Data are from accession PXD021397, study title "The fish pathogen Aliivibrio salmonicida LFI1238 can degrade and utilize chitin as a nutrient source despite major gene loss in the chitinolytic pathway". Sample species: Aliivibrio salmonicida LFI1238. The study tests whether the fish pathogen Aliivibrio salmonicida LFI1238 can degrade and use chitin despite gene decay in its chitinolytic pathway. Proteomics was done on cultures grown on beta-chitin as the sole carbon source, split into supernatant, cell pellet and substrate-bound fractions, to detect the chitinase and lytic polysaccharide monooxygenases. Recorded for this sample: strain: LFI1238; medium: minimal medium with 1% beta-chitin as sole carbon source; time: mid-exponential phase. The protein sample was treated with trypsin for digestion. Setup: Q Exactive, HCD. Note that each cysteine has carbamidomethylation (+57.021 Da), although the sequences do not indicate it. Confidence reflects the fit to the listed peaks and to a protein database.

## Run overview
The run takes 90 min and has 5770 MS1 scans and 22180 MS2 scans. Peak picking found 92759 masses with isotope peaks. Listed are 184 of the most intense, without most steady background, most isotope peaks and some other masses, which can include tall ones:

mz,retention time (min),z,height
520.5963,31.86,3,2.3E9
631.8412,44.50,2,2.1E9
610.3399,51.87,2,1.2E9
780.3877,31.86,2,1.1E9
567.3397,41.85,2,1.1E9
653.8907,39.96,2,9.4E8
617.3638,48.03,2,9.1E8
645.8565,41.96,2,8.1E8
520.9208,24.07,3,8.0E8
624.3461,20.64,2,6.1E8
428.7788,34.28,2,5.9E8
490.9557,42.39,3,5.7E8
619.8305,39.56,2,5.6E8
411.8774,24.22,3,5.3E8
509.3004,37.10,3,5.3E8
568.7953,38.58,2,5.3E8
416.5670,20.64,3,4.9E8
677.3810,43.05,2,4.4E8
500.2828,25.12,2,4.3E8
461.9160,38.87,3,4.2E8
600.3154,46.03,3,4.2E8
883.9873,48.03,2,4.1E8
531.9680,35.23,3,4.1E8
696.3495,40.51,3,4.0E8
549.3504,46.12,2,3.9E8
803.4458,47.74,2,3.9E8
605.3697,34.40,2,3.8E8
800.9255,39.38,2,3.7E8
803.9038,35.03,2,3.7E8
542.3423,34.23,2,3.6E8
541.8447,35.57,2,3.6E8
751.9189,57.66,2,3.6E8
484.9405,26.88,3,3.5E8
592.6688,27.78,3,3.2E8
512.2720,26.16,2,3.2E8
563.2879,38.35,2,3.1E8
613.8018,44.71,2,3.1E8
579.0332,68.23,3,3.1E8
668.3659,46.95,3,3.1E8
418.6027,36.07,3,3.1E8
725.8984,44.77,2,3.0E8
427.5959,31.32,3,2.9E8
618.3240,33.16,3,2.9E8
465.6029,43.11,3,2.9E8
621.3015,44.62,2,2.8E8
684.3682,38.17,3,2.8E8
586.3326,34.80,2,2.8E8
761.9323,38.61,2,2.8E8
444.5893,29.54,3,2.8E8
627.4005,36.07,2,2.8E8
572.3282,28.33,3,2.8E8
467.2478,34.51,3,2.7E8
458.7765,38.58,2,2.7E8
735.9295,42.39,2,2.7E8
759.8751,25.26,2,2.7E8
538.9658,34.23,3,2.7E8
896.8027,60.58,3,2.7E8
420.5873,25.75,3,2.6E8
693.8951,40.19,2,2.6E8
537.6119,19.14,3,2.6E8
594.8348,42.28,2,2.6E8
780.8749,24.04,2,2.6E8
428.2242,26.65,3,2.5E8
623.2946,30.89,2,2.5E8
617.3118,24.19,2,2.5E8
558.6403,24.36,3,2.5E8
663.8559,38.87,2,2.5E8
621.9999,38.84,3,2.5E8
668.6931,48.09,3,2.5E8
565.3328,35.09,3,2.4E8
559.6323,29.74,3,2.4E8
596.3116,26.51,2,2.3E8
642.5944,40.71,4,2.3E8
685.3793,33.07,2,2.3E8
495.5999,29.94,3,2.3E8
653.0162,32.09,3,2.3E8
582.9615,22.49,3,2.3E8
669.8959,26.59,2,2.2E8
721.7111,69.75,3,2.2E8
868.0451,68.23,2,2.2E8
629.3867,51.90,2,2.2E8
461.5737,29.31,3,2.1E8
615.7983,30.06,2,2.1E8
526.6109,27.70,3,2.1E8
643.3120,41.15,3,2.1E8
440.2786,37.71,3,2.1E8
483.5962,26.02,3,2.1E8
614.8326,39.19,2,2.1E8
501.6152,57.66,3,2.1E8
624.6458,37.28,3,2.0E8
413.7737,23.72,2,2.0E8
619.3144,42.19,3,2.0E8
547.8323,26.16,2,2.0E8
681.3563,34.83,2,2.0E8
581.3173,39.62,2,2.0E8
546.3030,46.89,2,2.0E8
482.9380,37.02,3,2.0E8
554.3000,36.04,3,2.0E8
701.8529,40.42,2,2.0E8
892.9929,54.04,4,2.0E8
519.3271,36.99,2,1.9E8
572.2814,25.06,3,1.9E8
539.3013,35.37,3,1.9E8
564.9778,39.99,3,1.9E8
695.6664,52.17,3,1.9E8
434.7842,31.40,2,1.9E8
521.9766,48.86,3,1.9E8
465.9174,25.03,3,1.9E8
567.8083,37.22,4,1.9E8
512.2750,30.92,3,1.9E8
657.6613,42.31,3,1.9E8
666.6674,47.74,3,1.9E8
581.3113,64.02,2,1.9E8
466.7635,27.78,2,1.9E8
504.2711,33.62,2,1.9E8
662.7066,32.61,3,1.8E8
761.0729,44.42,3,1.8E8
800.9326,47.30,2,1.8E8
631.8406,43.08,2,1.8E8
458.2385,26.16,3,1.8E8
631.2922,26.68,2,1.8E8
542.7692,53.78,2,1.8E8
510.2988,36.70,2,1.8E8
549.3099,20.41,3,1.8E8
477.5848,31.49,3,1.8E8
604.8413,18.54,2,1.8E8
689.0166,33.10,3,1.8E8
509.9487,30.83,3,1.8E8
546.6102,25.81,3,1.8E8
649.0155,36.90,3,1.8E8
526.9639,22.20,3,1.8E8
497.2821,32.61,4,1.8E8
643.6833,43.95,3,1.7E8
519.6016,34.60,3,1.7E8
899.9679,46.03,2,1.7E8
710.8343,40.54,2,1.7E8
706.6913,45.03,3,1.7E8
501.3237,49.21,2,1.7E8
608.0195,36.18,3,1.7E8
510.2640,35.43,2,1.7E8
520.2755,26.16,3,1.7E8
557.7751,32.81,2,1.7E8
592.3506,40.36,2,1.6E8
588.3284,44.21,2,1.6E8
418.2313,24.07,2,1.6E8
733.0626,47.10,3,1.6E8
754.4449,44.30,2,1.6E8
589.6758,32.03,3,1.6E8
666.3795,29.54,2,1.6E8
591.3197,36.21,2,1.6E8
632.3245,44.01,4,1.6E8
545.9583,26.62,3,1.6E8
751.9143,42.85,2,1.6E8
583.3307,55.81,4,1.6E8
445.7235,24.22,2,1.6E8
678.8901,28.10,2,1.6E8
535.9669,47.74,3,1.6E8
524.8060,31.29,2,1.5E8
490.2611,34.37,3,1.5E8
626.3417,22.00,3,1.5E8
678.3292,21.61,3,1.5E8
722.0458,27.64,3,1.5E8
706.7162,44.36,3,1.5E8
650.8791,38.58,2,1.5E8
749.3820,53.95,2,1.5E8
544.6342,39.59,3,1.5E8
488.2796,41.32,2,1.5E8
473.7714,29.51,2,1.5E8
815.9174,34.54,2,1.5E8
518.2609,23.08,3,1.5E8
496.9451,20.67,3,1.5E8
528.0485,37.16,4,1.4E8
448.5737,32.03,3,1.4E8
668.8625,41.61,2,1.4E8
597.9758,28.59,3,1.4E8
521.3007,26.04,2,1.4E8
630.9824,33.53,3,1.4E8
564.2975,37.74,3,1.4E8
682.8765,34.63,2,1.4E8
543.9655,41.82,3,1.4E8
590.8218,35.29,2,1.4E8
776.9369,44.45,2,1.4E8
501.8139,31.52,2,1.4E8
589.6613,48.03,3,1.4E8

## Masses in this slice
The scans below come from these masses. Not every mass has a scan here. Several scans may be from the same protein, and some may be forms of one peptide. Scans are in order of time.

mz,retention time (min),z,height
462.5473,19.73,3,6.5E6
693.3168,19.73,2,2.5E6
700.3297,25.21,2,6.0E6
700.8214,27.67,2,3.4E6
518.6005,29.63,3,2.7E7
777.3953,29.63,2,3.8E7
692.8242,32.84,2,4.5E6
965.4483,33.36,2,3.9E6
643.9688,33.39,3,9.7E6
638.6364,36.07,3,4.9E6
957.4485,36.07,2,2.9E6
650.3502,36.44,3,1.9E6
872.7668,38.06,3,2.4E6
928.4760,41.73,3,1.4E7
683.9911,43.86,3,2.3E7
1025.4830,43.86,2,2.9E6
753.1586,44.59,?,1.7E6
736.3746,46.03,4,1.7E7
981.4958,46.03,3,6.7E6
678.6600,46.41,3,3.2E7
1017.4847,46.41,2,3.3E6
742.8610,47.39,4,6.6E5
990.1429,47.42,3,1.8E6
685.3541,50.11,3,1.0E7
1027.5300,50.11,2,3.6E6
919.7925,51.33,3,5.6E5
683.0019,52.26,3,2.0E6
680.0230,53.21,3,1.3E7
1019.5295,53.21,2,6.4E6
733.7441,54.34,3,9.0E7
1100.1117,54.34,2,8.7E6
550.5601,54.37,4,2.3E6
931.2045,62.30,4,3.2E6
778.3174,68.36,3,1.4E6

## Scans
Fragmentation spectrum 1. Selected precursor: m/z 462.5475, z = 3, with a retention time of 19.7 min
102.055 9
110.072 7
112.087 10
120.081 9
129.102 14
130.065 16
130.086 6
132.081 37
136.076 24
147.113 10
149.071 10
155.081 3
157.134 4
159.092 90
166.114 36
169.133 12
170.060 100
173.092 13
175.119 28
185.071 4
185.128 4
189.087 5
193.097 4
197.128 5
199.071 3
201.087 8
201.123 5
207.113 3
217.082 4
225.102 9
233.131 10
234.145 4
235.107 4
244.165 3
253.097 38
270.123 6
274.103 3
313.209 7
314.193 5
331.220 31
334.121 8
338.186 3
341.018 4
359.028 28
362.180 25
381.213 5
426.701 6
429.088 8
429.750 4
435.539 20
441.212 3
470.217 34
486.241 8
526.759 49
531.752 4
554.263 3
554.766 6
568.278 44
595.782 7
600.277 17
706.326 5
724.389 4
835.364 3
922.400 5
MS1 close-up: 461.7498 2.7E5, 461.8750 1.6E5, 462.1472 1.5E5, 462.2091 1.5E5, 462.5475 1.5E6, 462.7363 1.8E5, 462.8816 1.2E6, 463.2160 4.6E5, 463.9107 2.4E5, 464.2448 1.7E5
Fragment ions: {"W immonium": 159.092, "y_9++": 526.759, "y_10-CH4SO++": 568.278, "y_2++": 166.114, "y_8++": 470.217, "y_2+": 331.220, "y_1+": 175.119, "y_6++": 362.180, "Y immonium": 136.076, "y_10++": 600.277, "R-NH3 immonium": 112.087, "E immonium": 102.055, "y_4-NH3+": 486.241, "b_2+": 334.121, "y_2-H2O+": 313.209, "y_7++": 426.701, "b_2-CH4SO+": 270.123, "y_8-NH3+": 922.400, "y_2-NH3+": 314.193, "internal SE-CO": 189.087, "y_6-NH3+": 706.326, "internal IS": 201.123, "internal SE": 217.082, "y_7-NH3+": 835.364, "internal SEG": 274.103, "internal SE-H2O": 199.071, "precursor-CH4SO+++": 441.212}
Sequences that fit:
- WM[+15.9949]ISEGYGDRR	near certain

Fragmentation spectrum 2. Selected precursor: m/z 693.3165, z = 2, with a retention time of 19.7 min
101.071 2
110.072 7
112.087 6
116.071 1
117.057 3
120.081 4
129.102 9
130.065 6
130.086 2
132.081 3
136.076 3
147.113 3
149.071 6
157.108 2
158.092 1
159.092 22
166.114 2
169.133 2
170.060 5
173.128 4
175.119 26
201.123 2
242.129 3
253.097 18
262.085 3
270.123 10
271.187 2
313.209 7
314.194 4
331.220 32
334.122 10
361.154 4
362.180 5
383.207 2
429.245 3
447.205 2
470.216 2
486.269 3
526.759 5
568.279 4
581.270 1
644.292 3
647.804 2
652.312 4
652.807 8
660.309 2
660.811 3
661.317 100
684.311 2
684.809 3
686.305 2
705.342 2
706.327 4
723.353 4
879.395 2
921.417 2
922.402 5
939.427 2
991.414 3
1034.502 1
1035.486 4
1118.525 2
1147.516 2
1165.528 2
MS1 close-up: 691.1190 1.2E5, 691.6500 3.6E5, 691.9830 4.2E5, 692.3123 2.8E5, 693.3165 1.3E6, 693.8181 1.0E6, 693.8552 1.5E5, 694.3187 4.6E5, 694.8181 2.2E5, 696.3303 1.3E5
Same neutral mass as scan 1, in a different charge state and at about the same time. The peaks in common include scan 1's b_2+, y_1+, y_2+, y_6++, y_8++ and y_9++.
Fragment ions: {"precursor-CH4SO++": 661.317, "y_2+": 331.220, "y_1+": 175.119, "W immonium": 159.092, "b_2+": 334.122, "b_2-CH4SO+": 270.123, "y_2-H2O+": 313.209, "R-NH3 immonium": 112.087, "y_6++": 362.180, "y_9++": 526.759, "y_8-NH3+": 922.402, "y_2-NH3+": 314.194, "y_6-NH3+": 706.327, "y_9-NH3+": 1035.486, "y_6+": 723.353, "b_9-CH4SO+": 991.414, "Y immonium": 136.076, "precursor-NH3++": 684.809, "b_3-CH4SO+": 383.207, "precursor-H2O++": 684.311, "y_6-H2O+": 705.342, "b_3+": 447.205, "y_8++": 470.216, "y_1-H2O+": 157.108, "b_10-CH4SO+": 1147.516, "y_8-H2O+": 921.417, "y_8+": 939.427, "y_9-H2O+": 1034.502, "y_1-NH3+": 158.092}
Sequences that fit:
- WM[+15.9949]ISEGYGDRR	near certain

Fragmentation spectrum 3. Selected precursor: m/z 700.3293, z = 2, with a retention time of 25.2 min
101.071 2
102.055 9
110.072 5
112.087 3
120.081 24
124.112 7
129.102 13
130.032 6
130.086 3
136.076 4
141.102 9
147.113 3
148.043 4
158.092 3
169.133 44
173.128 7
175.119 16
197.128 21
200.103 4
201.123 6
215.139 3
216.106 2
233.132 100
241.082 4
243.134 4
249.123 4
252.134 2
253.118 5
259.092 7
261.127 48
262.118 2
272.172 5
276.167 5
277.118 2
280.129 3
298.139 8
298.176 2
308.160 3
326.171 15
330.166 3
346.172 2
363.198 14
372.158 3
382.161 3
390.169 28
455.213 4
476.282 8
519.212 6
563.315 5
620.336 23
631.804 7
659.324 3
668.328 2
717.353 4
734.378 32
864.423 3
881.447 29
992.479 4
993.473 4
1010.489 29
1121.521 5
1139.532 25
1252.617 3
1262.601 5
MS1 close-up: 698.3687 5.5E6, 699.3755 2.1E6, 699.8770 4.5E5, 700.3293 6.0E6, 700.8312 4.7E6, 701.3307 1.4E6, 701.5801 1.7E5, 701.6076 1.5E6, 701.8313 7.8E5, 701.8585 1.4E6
Fragment ions: {"a_2+": 233.132, "b_2+": 261.127, "y_7+": 734.378, "y_8+": 881.447, "y_9+": 1010.489, "b_3+": 390.169, "y_10+": 1139.532, "F immonium": 120.081, "y_6+": 620.336, "b_2-CH4SO+": 197.128, "y_1+": 175.119, "b_3-CH4SO+": 326.171, "y_3+": 363.198, "E immonium": 102.055, "y_4+": 476.282, "internal SL-CO": 173.128, "internal EE": 259.092, "b_4+": 519.212, "internal SL": 201.123, "y_2+": 276.167, "y_5+": 563.315, "y_10-H2O+": 1121.521, "b_4-CH4SO+": 455.213, "internal EE-H2O": 241.082, "y_7-NH3+": 717.353, "internal LE": 243.134, "internal EF-CO": 249.123, "y_9-H2O+": 992.479, "b_3-H2O+": 372.158, "y_1-NH3+": 158.092, "y_11+": 1252.617, "internal LE-CO": 215.139, "y_8-NH3+": 864.423, "R-NH3 immonium": 112.087, "precursor-CH4SO++": 668.328, "y_3-NH3+": 346.172, "internal EF": 277.118, "internal FN": 262.118}
Sequences that fit:
- M[+15.9949]LEEFNGSLSTR	near certain

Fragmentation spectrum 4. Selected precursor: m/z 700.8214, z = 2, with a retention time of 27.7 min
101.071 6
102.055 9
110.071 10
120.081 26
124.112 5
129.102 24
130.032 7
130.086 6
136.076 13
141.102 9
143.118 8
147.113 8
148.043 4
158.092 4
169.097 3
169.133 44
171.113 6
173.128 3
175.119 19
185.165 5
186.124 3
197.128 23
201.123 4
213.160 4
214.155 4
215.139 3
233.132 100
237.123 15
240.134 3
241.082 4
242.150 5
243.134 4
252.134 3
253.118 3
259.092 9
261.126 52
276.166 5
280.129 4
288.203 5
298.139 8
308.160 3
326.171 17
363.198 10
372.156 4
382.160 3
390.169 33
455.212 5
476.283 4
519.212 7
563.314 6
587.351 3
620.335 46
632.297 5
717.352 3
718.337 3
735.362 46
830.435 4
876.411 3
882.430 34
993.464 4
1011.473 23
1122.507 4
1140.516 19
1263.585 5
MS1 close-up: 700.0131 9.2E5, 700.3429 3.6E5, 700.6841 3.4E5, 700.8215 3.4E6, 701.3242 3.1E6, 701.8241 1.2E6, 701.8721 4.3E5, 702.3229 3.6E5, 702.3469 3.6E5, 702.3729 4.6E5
Compared with scan 3, this peptide measures about 0.98 Da heavier. Recurring here: scan 3's b_3+, b_4+, y_1+, y_2+, y_3+, y_4+, y_5+ and y_6+. Moved by the same mass: that scan's y_7+ to 735.362, y_8+ to 882.430, y_9+ to 1011.473, y_10+ to 1140.516.
Fragment ions: {"a_2+": 233.132, "b_2+": 261.126, "y_7+": 735.362, "y_6+": 620.335, "y_8+": 882.430, "b_3+": 390.169, "F immonium": 120.081, "b_2-CH4SO+": 197.128, "y_9+": 1011.473, "y_10+": 1140.516, "y_1+": 175.119, "b_3-CH4SO+": 326.171, "y_3+": 363.198, "E immonium": 102.055, "internal EE": 259.092, "b_4+": 519.212, "y_5+": 563.314, "b_4-CH4SO+": 455.212, "y_2+": 276.166, "y_9-H2O+": 993.464, "internal EE-H2O": 241.082, "y_10-H2O+": 1122.507, "y_4+": 476.283, "internal LE": 243.134, "y_1-NH3+": 158.092, "b_3-H2O+": 372.156, "internal SL": 201.123, "y_7-NH3+": 718.337, "y_7-H2O+": 717.352, "internal LE-CO": 215.139, "internal SL-CO": 173.128}
Sequences that fit:
- M[+15.9949]LEEFN[+0.9840]GSLSTR	near certain

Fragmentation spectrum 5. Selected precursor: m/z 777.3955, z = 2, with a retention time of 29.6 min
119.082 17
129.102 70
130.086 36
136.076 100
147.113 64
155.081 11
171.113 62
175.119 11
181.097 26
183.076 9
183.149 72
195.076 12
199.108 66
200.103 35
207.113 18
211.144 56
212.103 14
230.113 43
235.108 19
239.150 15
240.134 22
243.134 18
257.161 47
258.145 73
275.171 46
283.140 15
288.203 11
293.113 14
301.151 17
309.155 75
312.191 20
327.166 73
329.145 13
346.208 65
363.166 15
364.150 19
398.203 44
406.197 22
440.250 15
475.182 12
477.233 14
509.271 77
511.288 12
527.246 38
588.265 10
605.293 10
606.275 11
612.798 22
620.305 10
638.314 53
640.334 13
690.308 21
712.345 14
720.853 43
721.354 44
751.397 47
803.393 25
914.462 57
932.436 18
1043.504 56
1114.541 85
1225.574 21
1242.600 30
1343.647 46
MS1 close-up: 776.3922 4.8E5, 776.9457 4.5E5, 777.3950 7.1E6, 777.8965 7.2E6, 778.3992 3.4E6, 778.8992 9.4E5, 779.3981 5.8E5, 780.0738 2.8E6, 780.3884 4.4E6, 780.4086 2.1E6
Fragment ions: {"Y immonium": 136.076, "y_9+": 1114.541, "y_4+": 509.271, "internal PTQ-H2O": 309.155, "internal PTQ": 327.166, "y_2-NH3+": 258.145, "a_2+": 183.149, "y_1-H2O+": 129.102, "internal PT": 199.108, "y_3+": 346.208, "y_1+": 147.113, "internal PT-CO": 171.113, "y_7+": 914.462, "y_8+": 1043.504, "b_2+": 211.144, "y_5+": 638.314, "y_6+": 751.397, "y_2-H2O+": 257.161, "y_2+": 275.171, "y_11+": 1343.647, "y_12++ 13C": 721.354, "internal PTQA": 398.203, "y_12++": 720.853, "internal TQ": 230.113, "internal PTQAE": 527.246, "y_1-NH3+": 130.086, "internal QA": 200.103, "y_10+": 1242.600, "internal PT-H2O": 181.097, "b_7+": 803.393, "y_10-H2O++": 612.798, "internal EYL": 406.197, "y_10-NH3+": 1225.574, "internal PTQAEY": 690.308, "b_3+": 312.191, "internal YA": 235.108, "internal AEY": 364.150, "internal LE": 243.134, "internal YA-CO": 207.113, "internal TQA": 301.151, "internal YAQ": 363.166, "internal TQA-H2O": 283.140, "b_4+": 440.250, "internal AEYL": 477.233, "y_12-NH3++": 712.345, "internal EY": 293.113, "internal TQ-H2O": 212.103, "b_6+": 640.334, "internal QAE": 329.145, "b_5+": 511.288, "y_5-H2O+": 620.305}
Sequences that fit:
- IPTQAEYLEYAQK	near certain

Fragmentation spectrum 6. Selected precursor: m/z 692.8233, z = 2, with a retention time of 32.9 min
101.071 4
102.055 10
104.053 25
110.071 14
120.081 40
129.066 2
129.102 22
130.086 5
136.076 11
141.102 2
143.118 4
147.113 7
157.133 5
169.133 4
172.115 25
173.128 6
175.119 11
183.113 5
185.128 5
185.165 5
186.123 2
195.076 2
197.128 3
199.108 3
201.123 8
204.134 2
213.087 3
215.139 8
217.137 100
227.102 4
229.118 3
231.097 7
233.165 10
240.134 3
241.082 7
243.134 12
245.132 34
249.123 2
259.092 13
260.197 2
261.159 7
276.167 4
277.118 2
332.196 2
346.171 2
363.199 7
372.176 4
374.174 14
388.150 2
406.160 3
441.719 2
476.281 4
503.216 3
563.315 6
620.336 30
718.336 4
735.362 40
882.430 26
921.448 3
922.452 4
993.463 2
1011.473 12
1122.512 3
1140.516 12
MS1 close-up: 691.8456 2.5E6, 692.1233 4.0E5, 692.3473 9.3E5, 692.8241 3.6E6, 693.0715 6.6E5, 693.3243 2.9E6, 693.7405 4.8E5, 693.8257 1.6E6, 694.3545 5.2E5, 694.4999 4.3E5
Compared with scan 4, this peptide measures about 16.00 Da lighter. Shared peaks include scan 4's y_3+, y_4+, y_5+, y_6+, y_7+, y_8+, y_9+ and y_10+. Moved by the same mass: scan 4's b_2+ to 245.132, b_3+ to 374.174, b_4+ to 503.216.
Fragment ions: {"a_2+": 217.137, "F immonium": 120.081, "y_7+": 735.362, "b_2+": 245.132, "y_6+": 620.336, "y_8+": 882.430, "M immonium": 104.053, "b_3+": 374.174, "internal EE": 259.092, "internal LE": 243.134, "y_10+": 1140.516, "y_9+": 1011.473, "y_1+": 175.119, "E immonium": 102.055, "internal LE-CO": 215.139, "internal SL": 201.123, "y_3+": 363.199, "internal EE-CO": 231.097, "internal EE-H2O": 241.082, "internal SL-CO": 173.128, "y_5+": 563.315, "internal SL-H2O": 183.113, "y_4+": 476.281, "internal LEE": 372.176, "y_7-NH3+": 718.336, "y_2+": 276.167, "b_4+": 503.216, "y_10-H2O+": 1122.512, "internal EEF": 406.160, "internal EF-CO": 249.123, "internal EF": 277.118, "y_9-H2O+": 993.463, "internal EEF-H2O": 388.150, "y_3-NH3+": 346.171, "y_8++": 441.719}
Sequences that fit:
- MLEEFN[+0.9840]GSLSTR	near certain

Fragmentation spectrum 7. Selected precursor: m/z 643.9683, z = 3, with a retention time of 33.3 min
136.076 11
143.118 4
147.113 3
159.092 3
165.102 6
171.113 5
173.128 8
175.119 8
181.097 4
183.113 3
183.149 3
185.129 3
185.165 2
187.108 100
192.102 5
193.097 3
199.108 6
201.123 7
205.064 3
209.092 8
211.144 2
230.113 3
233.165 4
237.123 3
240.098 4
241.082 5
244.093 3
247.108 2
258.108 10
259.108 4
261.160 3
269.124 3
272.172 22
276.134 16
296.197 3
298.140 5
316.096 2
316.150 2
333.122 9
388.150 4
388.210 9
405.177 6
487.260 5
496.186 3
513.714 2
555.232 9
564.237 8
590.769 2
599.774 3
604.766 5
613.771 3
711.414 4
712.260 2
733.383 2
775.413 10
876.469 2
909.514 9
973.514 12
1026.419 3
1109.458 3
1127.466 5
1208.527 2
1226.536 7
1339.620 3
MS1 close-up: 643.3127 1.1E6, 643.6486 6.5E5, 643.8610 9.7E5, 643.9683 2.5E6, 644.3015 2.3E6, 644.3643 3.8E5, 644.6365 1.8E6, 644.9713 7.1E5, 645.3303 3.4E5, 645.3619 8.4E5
Fragment ions: {"y_2+": 187.108, "internal FQ": 276.134, "Y immonium": 136.076, "internal QE": 258.108, "b_3+": 333.122, "b_10-H2O++": 555.232, "internal TV-CO": 173.128, "b_10++": 564.237, "b_11+": 1226.536, "internal TV": 201.123, "internal FQE": 405.177, "b_11-H2O++": 604.766, "y_3-H2O+": 298.140, "b_10+": 1127.466, "internal QE-H2O": 240.098, "internal IF-CO": 233.165, "b_10-H2O+": 1109.458, "internal IF": 261.160, "b_2+": 205.064, "internal TV-H2O": 183.113, "b_9+": 1026.419, "b_12+": 1339.620, "b_4+": 496.186, "b_11++": 613.771, "b_3-CH4SO+": 269.124, "internal QE-CO": 230.113, "b_6+": 712.260, "b_9++": 513.714, "b_11-H2O+": 1208.527, "b_3-NH3+": 316.096, "y_3+": 316.150}
Sequences that fit:
- M[+15.9949]GQYTDKADTVIFQEPA	near certain

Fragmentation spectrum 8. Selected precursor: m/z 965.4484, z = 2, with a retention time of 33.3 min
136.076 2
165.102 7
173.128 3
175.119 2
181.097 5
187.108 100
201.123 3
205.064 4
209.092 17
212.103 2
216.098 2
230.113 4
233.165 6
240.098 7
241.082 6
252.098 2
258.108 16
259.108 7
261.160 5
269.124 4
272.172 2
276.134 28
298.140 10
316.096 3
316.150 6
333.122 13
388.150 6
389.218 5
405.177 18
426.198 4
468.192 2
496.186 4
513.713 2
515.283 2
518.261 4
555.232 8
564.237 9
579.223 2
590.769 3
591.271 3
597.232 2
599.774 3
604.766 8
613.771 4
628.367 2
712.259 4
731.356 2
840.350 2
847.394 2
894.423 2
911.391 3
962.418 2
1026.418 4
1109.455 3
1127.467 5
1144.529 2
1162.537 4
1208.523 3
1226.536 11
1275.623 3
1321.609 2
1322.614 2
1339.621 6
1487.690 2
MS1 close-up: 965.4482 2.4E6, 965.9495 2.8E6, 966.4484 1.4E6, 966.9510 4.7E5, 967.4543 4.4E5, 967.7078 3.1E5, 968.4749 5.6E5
The same neutral mass as scan 7, in a different charge state and at about the same time. The peaks in common include that scan's b_9++, b_10+, b_10++, b_11+, b_11++, b_12+, y_2+ and y_3+.
Fragment ions: {"y_2+": 187.108, "internal FQ": 276.134, "internal FQE": 405.177, "internal QE": 258.108, "b_3+": 333.122, "b_11+": 1226.536, "y_3-H2O+": 298.140, "b_10++": 564.237, "b_10-H2O++": 555.232, "b_11-H2O++": 604.766, "internal QE-H2O": 240.098, "y_3+": 316.150, "b_12+": 1339.621, "internal IF-CO": 233.165, "internal IF": 261.160, "internal IFQ": 389.218, "b_10+": 1127.467, "b_11++": 613.771, "b_3-CH4SO+": 269.124, "b_2+": 205.064, "b_4+": 496.186, "y_4-H2O+": 426.198, "b_11-CH4SO+": 1162.537, "b_9+": 1026.418, "internal IFQE": 518.261, "b_6+": 712.259, "internal QE-CO": 230.113, "internal TV-CO": 173.128, "b_3-NH3+": 316.096, "b_12-CH4SO+": 1275.623, "b_10-H2O+": 1109.455, "b_11-H2O+": 1208.523, "internal TV": 201.123, "b_8+": 911.391, "y_5+": 591.271, "b_9-CH4SO+": 962.418, "b_5-H2O+": 579.223, "a_4+": 468.192, "Y immonium": 136.076, "b_7+": 840.350, "b_9++": 513.713, "b_8-CH4SO+": 847.394, "b_5+": 597.232, "b_12-H2O+ 13C": 1322.614, "b_12-H2O+": 1321.609}
Sequences that fit:
- M[+15.9949]GQYTDKADTVIFQEPA	near certain

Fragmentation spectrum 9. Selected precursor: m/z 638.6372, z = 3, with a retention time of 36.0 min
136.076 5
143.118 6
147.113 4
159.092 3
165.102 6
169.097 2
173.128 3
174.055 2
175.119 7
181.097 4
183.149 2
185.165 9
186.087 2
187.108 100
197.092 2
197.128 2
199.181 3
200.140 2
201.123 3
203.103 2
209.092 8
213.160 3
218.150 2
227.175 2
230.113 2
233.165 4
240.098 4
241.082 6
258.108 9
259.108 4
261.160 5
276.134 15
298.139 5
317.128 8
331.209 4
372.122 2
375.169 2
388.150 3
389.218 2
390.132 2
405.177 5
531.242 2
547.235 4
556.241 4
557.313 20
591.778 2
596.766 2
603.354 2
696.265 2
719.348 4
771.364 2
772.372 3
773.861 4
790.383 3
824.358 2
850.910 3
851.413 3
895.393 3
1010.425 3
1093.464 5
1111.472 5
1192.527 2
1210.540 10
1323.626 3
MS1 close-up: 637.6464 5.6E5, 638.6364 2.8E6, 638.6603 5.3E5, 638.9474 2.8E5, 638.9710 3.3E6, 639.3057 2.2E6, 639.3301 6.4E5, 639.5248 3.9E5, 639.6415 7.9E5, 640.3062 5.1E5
Relative to scan 8, this peptide measures about 15.99 Da lighter. Recurring here: that scan's y_2+. Moved by the same mass: scan 8's b_3+ to 317.128, b_6+ to 696.265, b_7+ to 824.358, b_8+ to 895.393, b_9+ to 1010.425.
Fragment ions: {"y_2+": 187.108, "internal FQ": 276.134, "b_11+": 1210.540, "internal QE": 258.108, "internal VI-CO": 185.165, "b_3+": 317.128, "b_10+": 1111.472, "Y immonium": 136.076, "b_10-H2O+": 1093.464, "y_3-H2O+": 298.139, "internal IF": 261.160, "internal FQE": 405.177, "internal QE-H2O": 240.098, "internal IF-CO": 233.165, "b_10-H2O++": 547.235, "b_10++": 556.241, "internal VI": 213.160, "b_9+": 1010.425, "b_12+": 1323.626, "internal TV-CO": 173.128, "y_14-H2O++": 790.383, "internal TV": 201.123, "b_8+": 895.393, "internal IFQ": 389.218, "b_11-H2O+": 1192.527, "internal QE-CO": 230.113, "y_2-H2O+": 169.097, "internal KA": 200.140, "internal GQ": 186.087, "b_11-H2O++": 596.766, "b_6+": 696.265, "b_7+": 824.358}
Sequences that fit:
- MGQYTDKADTVIFQEPA	near certain

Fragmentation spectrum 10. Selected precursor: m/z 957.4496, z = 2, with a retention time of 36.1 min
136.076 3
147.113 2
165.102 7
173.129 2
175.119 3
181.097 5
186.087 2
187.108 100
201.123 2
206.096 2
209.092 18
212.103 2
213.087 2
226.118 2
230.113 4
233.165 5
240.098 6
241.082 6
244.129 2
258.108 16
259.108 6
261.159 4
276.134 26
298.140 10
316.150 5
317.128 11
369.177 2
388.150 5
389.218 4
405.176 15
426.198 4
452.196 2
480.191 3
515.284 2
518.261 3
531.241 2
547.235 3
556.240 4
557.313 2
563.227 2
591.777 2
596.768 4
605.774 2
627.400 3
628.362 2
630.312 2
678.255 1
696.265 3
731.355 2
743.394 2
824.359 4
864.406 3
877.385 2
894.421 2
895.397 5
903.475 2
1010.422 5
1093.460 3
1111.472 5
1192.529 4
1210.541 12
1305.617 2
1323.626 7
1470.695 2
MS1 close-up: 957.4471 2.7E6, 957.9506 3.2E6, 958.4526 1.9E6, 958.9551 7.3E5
Same neutral mass as scan 9, in a different charge state and at about the same time. Recurring here: that scan's b_7+, b_8+, b_9+, b_10+, b_10++, b_11+, b_12+ and y_2+.
Fragment ions: {"y_2+": 187.108, "internal FQ": 276.134, "internal QE": 258.108, "internal FQE": 405.176, "b_11+": 1210.541, "b_3+": 317.128, "y_3-H2O+": 298.140, "b_12+": 1323.626, "internal QE-H2O": 240.098, "b_9+": 1010.422, "y_3+": 316.150, "internal IF-CO": 233.165, "b_10+": 1111.472, "b_8+": 895.397, "internal IF": 261.159, "internal IFQ": 389.218, "b_10++": 556.240, "b_11-H2O+": 1192.529, "b_11-H2O++": 596.768, "b_7+": 824.359, "internal QE-CO": 230.113, "y_4-H2O+": 426.198, "internal IFQE": 518.261, "b_10-H2O++": 547.235, "b_6+": 696.265, "b_10-H2O+": 1093.460, "Y immonium": 136.076, "b_15++": 864.406, "b_4+": 480.191, "b_12-H2O+": 1305.617, "b_11++": 605.774, "internal TV": 201.123, "b_8-H2O+": 877.385, "internal GQ": 186.087, "a_4+": 452.196, "b_5-H2O+": 563.227, "internal DK": 244.129, "b_13+": 1470.695, "internal TV-CO": 173.129, "b_6-H2O+": 678.255}
Sequences that fit:
- MGQYTDKADTVIFQEPA	near certain

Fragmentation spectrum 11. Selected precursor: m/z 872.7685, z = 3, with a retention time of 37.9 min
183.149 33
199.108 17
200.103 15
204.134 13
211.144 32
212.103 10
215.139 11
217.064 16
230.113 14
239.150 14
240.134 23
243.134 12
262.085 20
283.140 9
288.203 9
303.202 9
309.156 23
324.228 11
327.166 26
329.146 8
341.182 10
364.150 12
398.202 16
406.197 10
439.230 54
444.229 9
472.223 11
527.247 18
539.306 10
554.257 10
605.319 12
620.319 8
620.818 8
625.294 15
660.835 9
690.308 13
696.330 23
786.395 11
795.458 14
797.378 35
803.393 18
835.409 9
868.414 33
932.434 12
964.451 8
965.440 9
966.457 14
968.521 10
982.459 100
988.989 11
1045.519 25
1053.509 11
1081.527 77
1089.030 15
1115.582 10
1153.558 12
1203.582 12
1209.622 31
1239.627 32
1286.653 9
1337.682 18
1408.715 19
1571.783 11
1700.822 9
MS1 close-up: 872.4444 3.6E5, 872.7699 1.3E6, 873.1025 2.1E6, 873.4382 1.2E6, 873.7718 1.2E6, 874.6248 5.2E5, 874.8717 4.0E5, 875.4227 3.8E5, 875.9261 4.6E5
Relative to scan 5, the neutral mass is about 1062.51 Da heavier. The peaks in common include scan 5's b_2+ and b_7+. Shifted by that mass: that scan's y_1+ to 1209.622 (y_11+ here), y_2+ to 1337.682 (y_12+ here), y_3+ to 1408.715 (y_13+ here), y_4+ to 1571.783 (y_14+ here), y_5+ to 1700.822 (y_15+ here).
Fragment ions: {"y_9+": 982.459, "y_10+": 1081.527, "y_3+": 439.230, "y_7+": 797.378, "y_8+": 868.414, "a_2+": 183.149, "b_2+": 211.144, "y_11+": 1209.622, "internal PTQ": 327.166, "b_9+": 1045.519, "internal PTQ-H2O": 309.156, "y_6+": 696.330, "y_13+": 1408.715, "b_7+": 803.393, "internal PTQAE": 527.247, "y_12+": 1337.682, "internal PT": 199.108, "internal PTQA": 398.202, "y_19++": 1089.030, "internal QA": 200.103, "y_5+": 625.294, "internal TQ": 230.113, "internal PTQAEY": 690.308, "internal AEY": 364.150, "y_11++": 605.319, "y_21++": 1203.582, "internal LE": 243.134, "y_18++": 1053.509, "y_17++": 988.989, "y_14+": 1571.783, "internal LE-CO": 215.139, "y_14++": 786.395, "y_4+": 554.257, "internal TQ-H2O": 212.103, "internal EYL": 406.197, "y_15+": 1700.822, "y_9-NH3+": 965.440, "y_12-NH3++": 660.835, "internal QAE": 329.146, "y_9-H2O+": 964.451}
Sequences that fit:
- IPTQAEYLEYAQKVNATAADTYR	near certain

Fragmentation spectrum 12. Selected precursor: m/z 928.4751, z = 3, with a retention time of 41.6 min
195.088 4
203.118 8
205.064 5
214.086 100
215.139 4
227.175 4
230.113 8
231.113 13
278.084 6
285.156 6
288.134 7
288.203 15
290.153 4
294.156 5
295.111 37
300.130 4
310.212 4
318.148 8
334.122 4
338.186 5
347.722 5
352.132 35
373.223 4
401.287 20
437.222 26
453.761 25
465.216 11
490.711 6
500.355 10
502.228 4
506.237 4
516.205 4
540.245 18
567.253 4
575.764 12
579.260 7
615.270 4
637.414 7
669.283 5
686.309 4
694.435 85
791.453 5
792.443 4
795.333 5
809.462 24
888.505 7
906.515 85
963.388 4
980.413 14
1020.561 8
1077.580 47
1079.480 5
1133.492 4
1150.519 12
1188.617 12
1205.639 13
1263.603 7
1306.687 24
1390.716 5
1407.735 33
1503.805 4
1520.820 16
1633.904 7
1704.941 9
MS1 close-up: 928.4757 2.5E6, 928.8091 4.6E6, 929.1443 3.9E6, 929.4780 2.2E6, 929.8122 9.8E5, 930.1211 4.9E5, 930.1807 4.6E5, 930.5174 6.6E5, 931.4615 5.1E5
Fragment ions: no ion series assigned
Sequences that fit: unassigned

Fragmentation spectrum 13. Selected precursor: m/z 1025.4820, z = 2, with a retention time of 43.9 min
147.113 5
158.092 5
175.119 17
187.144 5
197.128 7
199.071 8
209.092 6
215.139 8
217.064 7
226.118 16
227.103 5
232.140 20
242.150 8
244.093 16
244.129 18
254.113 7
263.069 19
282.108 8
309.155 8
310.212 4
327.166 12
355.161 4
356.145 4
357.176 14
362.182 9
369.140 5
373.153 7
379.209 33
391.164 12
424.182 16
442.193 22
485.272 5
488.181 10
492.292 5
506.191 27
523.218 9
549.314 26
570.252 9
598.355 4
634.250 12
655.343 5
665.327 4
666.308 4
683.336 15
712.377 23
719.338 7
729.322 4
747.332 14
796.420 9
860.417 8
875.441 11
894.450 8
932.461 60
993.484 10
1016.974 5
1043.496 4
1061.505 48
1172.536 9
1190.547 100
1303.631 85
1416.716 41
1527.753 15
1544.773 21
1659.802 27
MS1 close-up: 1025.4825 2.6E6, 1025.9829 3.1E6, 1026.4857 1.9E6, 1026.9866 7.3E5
Fragment ions: {"y_10+": 1190.547, "y_11+": 1303.631, "y_8+": 932.461, "y_9+": 1061.505, "y_12+": 1416.716, "y_3+": 379.209, "y_14+": 1659.802, "b_4+": 506.191, "y_5+": 549.314, "y_6+": 712.377, "b_4-CH4SO+": 442.193, "y_13+": 1544.773, "y_2+": 232.140, "b_2+": 263.069, "internal DK": 244.129, "y_1+": 175.119, "internal DQ": 244.093, "y_13-NH3+": 1527.753, "b_6-CH4SO+": 683.336, "internal DQL": 357.176, "b_6+": 747.332, "b_5+": 634.250, "b_3-CH4SO+": 327.166, "b_3+": 391.164, "y_7+": 875.441, "b_4-H2O+": 488.181, "precursor-CH4SO++": 993.484, "b_5-CH4SO+": 570.252, "y_10-H2O+": 1172.536, "b_7-CH4SO+": 796.420, "y_3-NH3+": 362.182, "b_7+": 860.417, "y_15++": 894.450, "internal QL": 242.150, "b_2-CH4SO+": 199.071, "a_6+": 719.338, "b_3-H2O+": 373.153, "y_4+": 492.292, "internal KDQL": 485.272, "y_1-NH3+": 158.092, "precursor-NH3++": 1016.974, "b_6-H2O+": 729.322, "y_9-H2O+": 1043.496}
Sequences that fit:
- M[+15.9949]DKDQLIEEGYYGIFGR	near certain

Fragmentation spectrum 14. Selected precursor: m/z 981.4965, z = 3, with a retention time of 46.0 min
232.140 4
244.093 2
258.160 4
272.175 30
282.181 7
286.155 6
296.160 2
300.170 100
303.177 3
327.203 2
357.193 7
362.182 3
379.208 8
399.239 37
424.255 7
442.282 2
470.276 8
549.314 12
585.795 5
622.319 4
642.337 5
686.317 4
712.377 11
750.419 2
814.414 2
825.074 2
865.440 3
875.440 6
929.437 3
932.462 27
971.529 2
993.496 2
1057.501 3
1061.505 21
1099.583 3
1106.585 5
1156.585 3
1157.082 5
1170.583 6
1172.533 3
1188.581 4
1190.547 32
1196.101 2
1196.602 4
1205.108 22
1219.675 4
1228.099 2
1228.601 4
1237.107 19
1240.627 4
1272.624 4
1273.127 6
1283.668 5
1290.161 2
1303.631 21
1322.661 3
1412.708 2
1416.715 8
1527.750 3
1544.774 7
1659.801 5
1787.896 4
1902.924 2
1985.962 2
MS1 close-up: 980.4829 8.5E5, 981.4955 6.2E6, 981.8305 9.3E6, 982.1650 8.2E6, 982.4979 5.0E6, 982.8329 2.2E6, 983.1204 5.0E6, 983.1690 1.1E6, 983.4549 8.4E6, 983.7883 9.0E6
Relative to scan 13, the neutral mass is about 892.52 Da heavier. Shared peaks include that scan's y_7+, y_8+, y_9+, y_10+, y_11+, y_12+, y_13+ and y_14+.
Fragment ions: {"b_2+": 300.170, "b_3+": 399.239, "y_10+": 1190.547, "a_2+": 272.175, "y_8+": 932.462, "y_21-CH4SO++": 1205.108, "y_11+": 1303.631, "y_9+": 1061.505, "y_21++": 1237.107, "y_5+": 549.314, "y_6+": 712.377, "b_4+": 470.276, "y_3+": 379.208, "y_12+": 1416.715, "y_13+": 1544.774, "internal WVA": 357.193, "internal PPTK": 424.255, "y_22++ 13C": 1273.127, "y_7+": 875.440, "internal WV": 286.155, "y_20-CH4SO++ 13C": 1157.082, "y_14+": 1659.801, "internal WV-CO": 258.160, "y_22-CH4SO++": 1240.627, "y_21-NH3++": 1228.601, "y_15+": 1787.896, "y_2+": 232.140, "b_11-CH4SO+": 1219.675, "y_20++": 1188.581, "internal PPTKM[+15.9949]D": 686.317, "y_22++": 1272.624, "y_20-CH4SO++": 1156.585, "y_13-NH3+": 1527.750, "y_10-H2O+": 1172.533, "y_3-NH3+": 362.182, "a_4+": 442.282, "internal PTK": 327.203, "y_21-H2O++": 1228.099, "internal DQ": 244.093, "y_17-CH4SO+": 1985.962, "y_16+": 1902.924, "internal PPT": 296.160}
Sequences that fit:
- LWVAPPTKM[+15.9949]DKDQLIEEGYYGIFGR	near certain

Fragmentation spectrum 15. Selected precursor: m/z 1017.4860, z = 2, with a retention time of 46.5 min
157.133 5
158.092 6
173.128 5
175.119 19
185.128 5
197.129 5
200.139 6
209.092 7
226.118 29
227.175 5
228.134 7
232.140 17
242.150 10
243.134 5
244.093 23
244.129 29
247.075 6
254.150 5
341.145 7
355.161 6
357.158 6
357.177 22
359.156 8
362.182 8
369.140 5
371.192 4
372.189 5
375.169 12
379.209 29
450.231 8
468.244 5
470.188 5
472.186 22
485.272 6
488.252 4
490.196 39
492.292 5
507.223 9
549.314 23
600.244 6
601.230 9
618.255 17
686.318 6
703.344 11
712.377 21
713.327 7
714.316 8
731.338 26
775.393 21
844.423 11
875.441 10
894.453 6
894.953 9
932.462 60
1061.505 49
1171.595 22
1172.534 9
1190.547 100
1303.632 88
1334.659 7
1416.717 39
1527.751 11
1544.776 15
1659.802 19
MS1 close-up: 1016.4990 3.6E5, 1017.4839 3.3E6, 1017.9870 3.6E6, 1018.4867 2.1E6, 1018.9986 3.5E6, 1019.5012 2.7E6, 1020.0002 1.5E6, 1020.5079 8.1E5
Compared with scan 13, this peptide measures about 15.99 Da lighter. The peaks in common include scan 13's y_8+, y_9+, y_10+, y_11+, y_12+, y_13+, y_14+ and y_15++. Shifted by that mass: that scan's b_2+ to 247.075, b_3+ to 375.169, b_4+ to 490.196, b_5+ to 618.255, b_6+ to 731.338.
Fragment ions: {"y_10+": 1190.547, "y_11+": 1303.632, "y_8+": 932.462, "y_9+": 1061.505, "y_12+": 1416.717, "b_4+": 490.196, "internal DK": 244.129, "y_3+": 379.209, "b_6+": 731.338, "y_5+": 549.314, "internal DQ": 244.093, "internal DQL": 357.177, "b_4-H2O+": 472.186, "y_6+": 712.377, "y_1+": 175.119, "y_14+": 1659.802, "b_5+": 618.255, "y_2+": 232.140, "y_13+": 1544.776, "b_3+": 375.169, "a_6+": 703.344, "b_7+": 844.423, "y_13-NH3+": 1527.751, "y_7+": 875.441, "internal QL": 242.150, "y_10-H2O+": 1172.534, "y_15++ 13C": 894.953, "b_5-NH3+": 601.230, "internal DKD": 359.156, "y_3-NH3+": 362.182, "b_6-NH3+": 714.316, "b_6-H2O+": 713.327, "b_5-H2O+": 600.244, "internal KDQL": 485.272, "b_2+": 247.075, "y_1-NH3+": 158.092, "y_15++": 894.453, "b_3-H2O+": 357.158, "y_4+": 492.292, "internal KDQ": 372.189, "internal IE": 243.134, "internal LI": 227.175}
Sequences that fit:
- MDKDQLIEEGYYGIFGR	near certain

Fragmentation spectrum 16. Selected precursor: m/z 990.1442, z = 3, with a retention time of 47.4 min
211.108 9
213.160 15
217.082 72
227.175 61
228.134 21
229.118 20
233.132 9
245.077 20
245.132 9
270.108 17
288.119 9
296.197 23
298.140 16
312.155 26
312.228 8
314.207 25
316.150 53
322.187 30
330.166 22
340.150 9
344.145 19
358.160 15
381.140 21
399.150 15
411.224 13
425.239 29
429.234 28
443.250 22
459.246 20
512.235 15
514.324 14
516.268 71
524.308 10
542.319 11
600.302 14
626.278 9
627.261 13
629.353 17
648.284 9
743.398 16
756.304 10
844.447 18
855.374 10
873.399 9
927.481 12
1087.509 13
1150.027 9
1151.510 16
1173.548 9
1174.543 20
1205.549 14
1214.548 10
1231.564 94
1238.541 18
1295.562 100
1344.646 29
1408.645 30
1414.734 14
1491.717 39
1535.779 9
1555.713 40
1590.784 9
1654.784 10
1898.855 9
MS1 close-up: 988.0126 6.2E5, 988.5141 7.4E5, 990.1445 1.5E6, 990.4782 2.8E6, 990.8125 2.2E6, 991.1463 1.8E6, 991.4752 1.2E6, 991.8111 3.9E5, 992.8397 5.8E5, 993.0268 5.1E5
Fragment ions: {"y_11+": 1295.562, "y_11-CH4SO+": 1231.564, "internal SE": 217.082, "y_4+": 516.268, "b_2+": 227.175, "internal SEV": 316.150, "y_13+": 1555.713, "y_13-CH4SO+": 1491.717, "y_2+": 322.187, "y_12+": 1408.645, "y_12-CH4SO+": 1344.646, "b_4-H2O+": 425.239, "internal LSEV": 429.234, "internal LSE-H2O": 312.155, "b_3+": 314.207, "b_3-H2O+": 296.197, "b_4+": 443.250, "internal LSE": 330.166, "internal VQ": 228.134, "internal DE": 245.077, "y_3+": 459.246, "internal EV": 229.118, "y_10-CH4SO+": 1174.543, "internal DEV": 344.145, "y_10+": 1238.541, "y_7+": 844.447, "internal GTE-H2O": 270.108, "y_5+": 629.353, "y_6+": 743.398, "internal SEV-H2O": 298.140, "y_9+": 1151.510, "internal EID": 358.160, "a_5+": 514.324, "y_21-NH3++": 1205.549, "y_9-CH4SO+": 1087.509, "y_8-CH4SO+": 927.481, "b_5+": 542.319, "b_5-H2O+": 524.308, "y_14+": 1654.784, "internal EID-H2O": 340.150, "internal GTE": 288.119, "y_14-CH4SO+": 1590.784, "y_11++": 648.284, "internal EV-H2O": 211.108, "y_20++": 1150.027, "y_16+": 1898.855}
Sequences that fit:
- LLSEVQGTEIDEVFIGSCM[+15.9949]TNIGHFR	near certain

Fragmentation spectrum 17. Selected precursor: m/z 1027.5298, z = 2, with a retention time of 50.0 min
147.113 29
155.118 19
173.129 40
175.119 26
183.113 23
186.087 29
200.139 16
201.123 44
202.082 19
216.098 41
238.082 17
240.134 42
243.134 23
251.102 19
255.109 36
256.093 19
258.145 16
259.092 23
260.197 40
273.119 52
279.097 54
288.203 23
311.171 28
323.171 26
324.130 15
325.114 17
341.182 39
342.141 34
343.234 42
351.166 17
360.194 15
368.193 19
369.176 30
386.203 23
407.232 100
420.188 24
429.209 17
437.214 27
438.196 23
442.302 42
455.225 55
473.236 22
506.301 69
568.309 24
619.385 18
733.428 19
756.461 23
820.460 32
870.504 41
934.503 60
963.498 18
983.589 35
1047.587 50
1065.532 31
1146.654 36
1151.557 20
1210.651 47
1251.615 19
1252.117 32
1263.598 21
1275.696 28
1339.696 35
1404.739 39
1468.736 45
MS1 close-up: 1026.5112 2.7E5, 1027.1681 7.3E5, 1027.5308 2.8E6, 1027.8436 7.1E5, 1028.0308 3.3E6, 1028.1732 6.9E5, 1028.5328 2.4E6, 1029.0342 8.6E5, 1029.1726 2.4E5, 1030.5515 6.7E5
Fragment ions: {"y_3+": 407.232, "y_4+": 506.301, "y_8+": 934.503, "b_5-H2O+": 455.225, "internal SQG": 273.119, "y_9+": 1047.587, "y_10+": 1210.651, "y_12+": 1468.736, "b_2+": 201.123, "y_3-CH4SO+": 343.234, "y_4-CH4SO+": 442.302, "internal GSI-H2O": 240.134, "internal SQ": 216.098, "y_8-CH4SO+": 870.504, "a_2+": 173.129, "y_2+": 260.197, "y_12-CH4SO+": 1404.739, "internal SQG-H2O": 255.109, "y_10-CH4SO+": 1146.654, "y_11+": 1339.696, "y_9-CH4SO+": 983.589, "y_7+": 820.460, "b_4-NH3+": 369.176, "y_1+": 147.113, "internal QG": 186.087, "b_3-H2O+": 311.171, "y_11-CH4SO+": 1275.696, "b_6-H2O+": 568.309, "internal IE": 243.134, "internal EE": 259.092, "b_4+": 386.203, "b_2-H2O+": 183.113, "y_7-CH4SO+": 756.461, "b_5+": 473.236, "b_4-H2O+": 368.193, "y_6+": 733.428, "internal NS": 202.082, "y_5+": 619.385, "internal LNSN": 429.209, "internal GSI": 258.145, "internal IVM[+15.9949]": 360.194}
Sequences that fit:
- LSQGSIEEYLNSNIVM[+15.9949]LK	near certain

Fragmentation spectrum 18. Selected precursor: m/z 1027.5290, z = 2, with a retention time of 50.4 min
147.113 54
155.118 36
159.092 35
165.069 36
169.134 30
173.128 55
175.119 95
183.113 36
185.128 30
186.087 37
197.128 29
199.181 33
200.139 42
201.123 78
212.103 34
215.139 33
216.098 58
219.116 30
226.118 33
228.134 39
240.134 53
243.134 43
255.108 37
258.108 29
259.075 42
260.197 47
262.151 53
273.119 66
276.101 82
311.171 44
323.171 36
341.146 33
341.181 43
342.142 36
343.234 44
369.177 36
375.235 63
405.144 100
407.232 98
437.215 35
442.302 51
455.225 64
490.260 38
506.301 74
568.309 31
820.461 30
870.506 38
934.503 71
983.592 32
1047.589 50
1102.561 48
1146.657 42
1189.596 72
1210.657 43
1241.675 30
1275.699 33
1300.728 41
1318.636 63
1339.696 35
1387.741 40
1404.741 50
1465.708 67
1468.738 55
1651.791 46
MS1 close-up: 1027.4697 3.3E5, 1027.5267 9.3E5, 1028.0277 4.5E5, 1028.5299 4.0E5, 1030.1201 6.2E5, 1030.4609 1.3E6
Same precursor as scan 17 and at about the same time. Recurring here: scan 17's y_3+, y_4+, y_7+, y_8+, y_9+, y_10+, y_11+ and y_12+.
Fragment ions: {"y_3+": 407.232, "b_2+": 201.123, "y_4+": 506.301, "y_8+": 934.503, "internal SQG": 273.119, "b_5-H2O+": 455.225, "y_12+": 1468.738, "a_2+": 173.128, "y_1+": 147.113, "y_4-CH4SO+": 442.302, "y_9+": 1047.589, "y_12-CH4SO+": 1404.741, "y_2+": 260.197, "b_3-H2O+": 311.171, "y_3-CH4SO+": 343.234, "y_10+": 1210.657, "y_10-CH4SO+": 1146.657, "y_8-CH4SO+": 870.506, "internal SQG-H2O": 255.108, "b_4-NH3+": 369.177, "b_2-H2O+": 183.113, "y_11+": 1339.696, "y_11-CH4SO+": 1275.699, "y_9-CH4SO+": 983.592, "b_6-H2O+": 568.309, "y_7+": 820.461}
Sequences that fit:
- LSQGSIEEYLNSNIVM[+15.9949]LK	near certain

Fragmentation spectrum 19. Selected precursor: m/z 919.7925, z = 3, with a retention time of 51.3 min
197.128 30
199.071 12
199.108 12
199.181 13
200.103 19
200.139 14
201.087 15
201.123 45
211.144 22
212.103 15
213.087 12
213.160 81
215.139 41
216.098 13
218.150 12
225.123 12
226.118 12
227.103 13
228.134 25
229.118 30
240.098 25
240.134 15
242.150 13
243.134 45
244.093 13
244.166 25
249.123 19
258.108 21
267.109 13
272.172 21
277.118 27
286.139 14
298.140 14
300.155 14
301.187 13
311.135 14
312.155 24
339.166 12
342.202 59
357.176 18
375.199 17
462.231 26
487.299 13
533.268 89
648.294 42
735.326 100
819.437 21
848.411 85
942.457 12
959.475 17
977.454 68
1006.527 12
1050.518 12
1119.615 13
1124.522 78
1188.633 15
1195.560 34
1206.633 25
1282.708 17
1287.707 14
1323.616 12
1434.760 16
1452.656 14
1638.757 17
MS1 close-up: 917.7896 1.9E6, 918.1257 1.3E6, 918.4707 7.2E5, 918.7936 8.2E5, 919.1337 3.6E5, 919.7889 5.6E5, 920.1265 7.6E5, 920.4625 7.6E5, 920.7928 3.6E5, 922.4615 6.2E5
Fragment ions: {"y_7+": 735.326, "y_5+": 533.268, "y_8+": 848.411, "b_2+": 213.160, "y_10+": 1124.522, "y_9+": 977.454, "b_3+": 342.202, "internal LE": 243.134, "internal LS": 201.123, "y_6+": 648.294, "internal LE-CO": 215.139, "y_11+": 1195.560, "internal VE": 229.118, "internal FE": 277.118, "y_4+": 462.231, "internal EQ-H2O": 240.098, "b_11+": 1206.633, "internal EQ": 258.108, "internal QA": 200.103, "internal FE-CO": 249.123, "internal VEQ": 357.176, "y_3+": 375.199, "y_15+": 1638.757, "b_13+": 1434.760, "internal AE": 201.087, "b_11-H2O+": 1188.633, "internal IEG": 300.155, "internal EGV": 286.139, "y_13+": 1452.656, "internal EH": 267.109, "b_10+": 1119.615, "b_9+": 1006.527, "y_12+": 1323.616, "internal LE-H2O": 225.123, "internal VEQ-H2O": 339.166}
Sequences that fit:
- VLEIEGVEHLSVEQAFELSDASAER	near certain

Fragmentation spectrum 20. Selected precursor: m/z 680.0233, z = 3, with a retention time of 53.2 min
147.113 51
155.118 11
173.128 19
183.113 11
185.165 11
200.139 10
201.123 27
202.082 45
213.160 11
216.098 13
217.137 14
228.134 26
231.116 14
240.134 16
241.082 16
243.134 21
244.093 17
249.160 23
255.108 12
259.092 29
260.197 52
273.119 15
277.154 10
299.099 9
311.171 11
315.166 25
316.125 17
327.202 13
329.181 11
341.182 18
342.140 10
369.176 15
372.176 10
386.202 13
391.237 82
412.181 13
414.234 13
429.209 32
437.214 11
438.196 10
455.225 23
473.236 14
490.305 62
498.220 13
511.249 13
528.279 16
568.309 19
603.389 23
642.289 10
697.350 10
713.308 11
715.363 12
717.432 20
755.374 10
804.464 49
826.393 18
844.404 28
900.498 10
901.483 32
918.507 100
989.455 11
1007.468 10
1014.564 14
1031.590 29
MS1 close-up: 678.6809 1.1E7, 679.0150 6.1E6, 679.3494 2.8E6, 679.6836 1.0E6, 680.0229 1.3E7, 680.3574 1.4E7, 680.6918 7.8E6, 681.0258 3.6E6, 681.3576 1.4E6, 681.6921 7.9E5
Compared with scan 18, the neutral mass is about 16.00 Da lighter. The peaks in common include scan 18's b_2+, y_1+ and y_2+. Moved by the same mass: scan 18's y_3+ to 391.237, y_4+ to 490.305, y_7+ to 804.464, y_8+ to 918.507, y_9+ to 1031.590.
Fragment ions: {"y_8+": 918.507, "y_3+": 391.237, "y_4+": 490.305, "y_2+": 260.197, "y_1+": 147.113, "y_7+": 804.464, "internal NS": 202.082, "internal LNSN": 429.209, "y_8-NH3+": 901.483, "internal EE": 259.092, "y_9+": 1031.590, "b_8+": 844.404, "b_2+": 201.123, "internal LN": 228.134, "internal LNS": 315.166, "internal YL-CO": 249.160, "y_5+": 603.389, "b_5-H2O+": 455.225, "internal IE": 243.134, "y_6+": 717.432, "a_2+": 173.128, "b_6-H2O+": 568.309, "b_8-H2O+": 826.393, "internal NSN": 316.125, "internal EE-H2O": 241.082, "b_4-NH3+": 369.176, "internal SQG": 273.119, "y_9-NH3+": 1014.564, "b_5+": 473.236, "internal VM": 231.116, "internal SNIV": 414.234, "internal NIV": 327.202, "internal SQ": 216.098, "b_4+": 386.202, "internal SQG-H2O": 255.108, "b_7+": 715.363, "internal IV-CO": 185.165, "b_3-H2O+": 311.171, "b_3+": 329.181, "internal IV": 213.160, "b_9-H2O+": 989.455, "b_2-H2O+": 183.113, "b_9+": 1007.468, "internal LN-CO": 200.139, "internal IEE": 372.176, "b_7-H2O+": 697.350, "y_8-H2O+": 900.498, "internal YL": 277.154}
Sequences that fit:
- LSQGSIEEYLNSNIVMLK	near certain

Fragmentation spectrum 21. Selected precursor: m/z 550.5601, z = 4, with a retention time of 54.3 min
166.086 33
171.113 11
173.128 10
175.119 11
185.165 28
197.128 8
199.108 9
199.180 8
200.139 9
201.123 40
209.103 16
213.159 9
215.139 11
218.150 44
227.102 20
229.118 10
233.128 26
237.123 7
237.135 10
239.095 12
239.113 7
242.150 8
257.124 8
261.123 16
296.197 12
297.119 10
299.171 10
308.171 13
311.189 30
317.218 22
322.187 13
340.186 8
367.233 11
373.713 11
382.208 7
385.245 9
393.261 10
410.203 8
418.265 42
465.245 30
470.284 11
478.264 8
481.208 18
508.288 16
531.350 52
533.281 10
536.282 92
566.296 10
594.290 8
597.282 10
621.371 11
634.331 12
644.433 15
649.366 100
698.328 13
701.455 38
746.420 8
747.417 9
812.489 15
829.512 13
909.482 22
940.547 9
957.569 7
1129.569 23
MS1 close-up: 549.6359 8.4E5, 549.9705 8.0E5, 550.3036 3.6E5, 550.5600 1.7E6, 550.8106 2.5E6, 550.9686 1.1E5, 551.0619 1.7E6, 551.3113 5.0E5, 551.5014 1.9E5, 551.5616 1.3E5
Fragment ions: {"b_6+": 649.366, "b_5+": 536.282, "y_5+": 531.350, "y_2+": 218.150, "y_4+": 418.265, "a_2+": 201.123, "y_7+": 701.455, "b_4+": 465.245, "internal LV-CO": 185.165, "b_4++": 233.128, "b_10+": 1129.569, "y_3+": 317.218, "b_8+": 909.482, "internal PYYG": 481.208, "a_5+": 508.288, "internal PY": 261.123, "internal HA": 209.103, "y_6+": 644.433, "y_8-NH3+": 812.489, "y_8+": 829.512, "internal HAI": 322.187, "internal VHA": 308.171, "internal GI": 171.113, "y_9-H2O++": 470.284, "a_6+": 621.371, "b_7++": 373.713, "internal LT": 215.139, "b_2+": 229.118, "internal GIQ": 299.171, "internal VH": 237.135, "internal LV": 213.159, "y_9-NH3+": 940.547, "y_2-H2O+": 200.139, "internal GLLT": 385.245, "internal QQ": 257.124, "b_7+": 746.420, "internal LT-H2O": 197.128, "internal PYYGI": 594.290, "internal IQ": 242.150, "y_9+": 957.569}
Sequences that fit:
- DLVHAIPYYGIQQGLLTVAK	near certain

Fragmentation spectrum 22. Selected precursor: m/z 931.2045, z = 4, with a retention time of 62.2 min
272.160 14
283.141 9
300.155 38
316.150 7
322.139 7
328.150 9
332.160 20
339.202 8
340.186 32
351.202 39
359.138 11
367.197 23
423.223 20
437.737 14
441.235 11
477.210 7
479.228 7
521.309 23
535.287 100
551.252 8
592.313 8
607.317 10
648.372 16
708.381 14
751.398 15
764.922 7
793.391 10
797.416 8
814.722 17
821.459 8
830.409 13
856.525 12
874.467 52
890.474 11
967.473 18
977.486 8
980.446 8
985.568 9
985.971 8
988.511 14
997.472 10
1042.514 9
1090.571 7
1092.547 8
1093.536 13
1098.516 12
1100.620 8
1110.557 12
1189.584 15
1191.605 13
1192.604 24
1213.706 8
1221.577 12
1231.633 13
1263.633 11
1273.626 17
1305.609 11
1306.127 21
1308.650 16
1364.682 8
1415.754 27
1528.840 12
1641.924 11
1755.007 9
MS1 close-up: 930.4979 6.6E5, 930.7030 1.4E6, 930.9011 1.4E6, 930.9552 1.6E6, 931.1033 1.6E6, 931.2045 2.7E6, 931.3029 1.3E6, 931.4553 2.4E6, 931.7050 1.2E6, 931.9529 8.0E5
Fragment ions: no ion series assigned
Sequences that fit: no reliable match
Several fragments fit a peptide of similar m/z: GELFGPNGPQLPAPNM[+15.9949]LMM[+15.9949]DRIPLMSETEGLFGK, 4+, precursor 930.70. Ions: b_3+ 300.155, y_3+ 351.202, y_5+ 521.309, y_7+ 751.398, y_9+ 967.473, b_10+ 997.472, y_10+ 1098.516, b_11+ 1110.557, y_12+ 1308.650

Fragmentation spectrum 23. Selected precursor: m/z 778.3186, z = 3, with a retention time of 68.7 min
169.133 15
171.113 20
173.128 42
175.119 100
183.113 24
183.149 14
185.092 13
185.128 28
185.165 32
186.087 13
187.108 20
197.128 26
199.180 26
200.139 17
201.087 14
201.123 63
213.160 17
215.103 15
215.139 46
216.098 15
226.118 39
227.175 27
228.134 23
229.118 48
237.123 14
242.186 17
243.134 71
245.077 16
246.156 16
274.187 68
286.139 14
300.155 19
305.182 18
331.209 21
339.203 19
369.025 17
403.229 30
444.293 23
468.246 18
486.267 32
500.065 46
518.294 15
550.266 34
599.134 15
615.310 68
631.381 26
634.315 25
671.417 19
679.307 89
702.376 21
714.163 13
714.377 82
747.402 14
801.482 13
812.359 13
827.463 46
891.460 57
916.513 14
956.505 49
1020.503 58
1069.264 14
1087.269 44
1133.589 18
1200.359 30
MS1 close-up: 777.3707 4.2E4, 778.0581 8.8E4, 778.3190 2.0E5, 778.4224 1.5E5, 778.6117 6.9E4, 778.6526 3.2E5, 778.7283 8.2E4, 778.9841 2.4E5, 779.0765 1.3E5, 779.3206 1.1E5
Fragment ions: no ion series assigned
Sequences that fit: not identified

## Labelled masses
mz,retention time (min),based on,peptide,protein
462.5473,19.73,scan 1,WM[+15.9949]ISEGYGDRR,acnB
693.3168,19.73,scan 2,WM[+15.9949]ISEGYGDRR,acnB
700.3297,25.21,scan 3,M[+15.9949]LEEFNGSLSTR,acnB
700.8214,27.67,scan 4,M[+15.9949]LEEFN[+0.9840]GSLSTR,acnB
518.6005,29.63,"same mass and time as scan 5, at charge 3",IPTQAEYLEYAQK,acnB
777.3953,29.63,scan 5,IPTQAEYLEYAQK,acnB
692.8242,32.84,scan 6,MLEEFN[+0.9840]GSLSTR,acnB
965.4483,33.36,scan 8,M[+15.9949]GQYTDKADTVIFQEPA,acnB
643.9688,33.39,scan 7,M[+15.9949]GQYTDKADTVIFQEPA,acnB
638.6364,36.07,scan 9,MGQYTDKADTVIFQEPA,acnB
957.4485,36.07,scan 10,MGQYTDKADTVIFQEPA,acnB
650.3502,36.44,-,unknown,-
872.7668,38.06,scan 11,IPTQAEYLEYAQKVNATAADTYR,acnB
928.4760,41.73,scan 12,unknown,-
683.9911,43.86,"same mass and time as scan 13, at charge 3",M[+15.9949]DKDQLIEEGYYGIFGR,acnB
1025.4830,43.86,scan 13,M[+15.9949]DKDQLIEEGYYGIFGR,acnB
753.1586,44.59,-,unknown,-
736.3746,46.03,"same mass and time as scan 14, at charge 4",LWVAPPTKM[+15.9949]DKDQLIEEGYYGIFGR,acnB
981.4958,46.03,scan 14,LWVAPPTKM[+15.9949]DKDQLIEEGYYGIFGR,acnB
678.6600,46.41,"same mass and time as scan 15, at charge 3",MDKDQLIEEGYYGIFGR,acnB
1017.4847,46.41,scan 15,MDKDQLIEEGYYGIFGR,acnB
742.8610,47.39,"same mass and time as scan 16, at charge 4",LLSEVQGTEIDEVFIGSCM[+15.9949]TNIGHFR,acnB
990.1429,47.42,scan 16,LLSEVQGTEIDEVFIGSCM[+15.9949]TNIGHFR,acnB
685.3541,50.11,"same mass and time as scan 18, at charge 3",LSQGSIEEYLNSNIVM[+15.9949]LK,acnB
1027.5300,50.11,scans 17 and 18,LSQGSIEEYLNSNIVM[+15.9949]LK,acnB
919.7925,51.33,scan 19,VLEIEGVEHLSVEQAFELSDASAER,acnB
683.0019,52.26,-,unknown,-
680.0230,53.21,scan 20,LSQGSIEEYLNSNIVMLK,acnB
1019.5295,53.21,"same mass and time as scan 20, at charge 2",LSQGSIEEYLNSNIVMLK,acnB
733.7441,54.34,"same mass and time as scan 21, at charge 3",DLVHAIPYYGIQQGLLTVAK,acnB
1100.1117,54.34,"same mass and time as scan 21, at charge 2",DLVHAIPYYGIQQGLLTVAK,acnB
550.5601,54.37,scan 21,DLVHAIPYYGIQQGLLTVAK,acnB
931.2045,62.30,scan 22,unknown,-
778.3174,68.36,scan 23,unknown,-

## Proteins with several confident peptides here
- Scans 1, 2, 3, 4, 5, 6, 7, 8, 9, 10, 11, 13, 14, 15, 16, 17, 18, 19, 20 and 21: 11 peptides of Aconitate hydratase B (acnB, B6EL27). These scans cover residues 545-564, 575-599, 608-636, 690-715, 720-756, 817-839 and 846-862 of its 862 residues.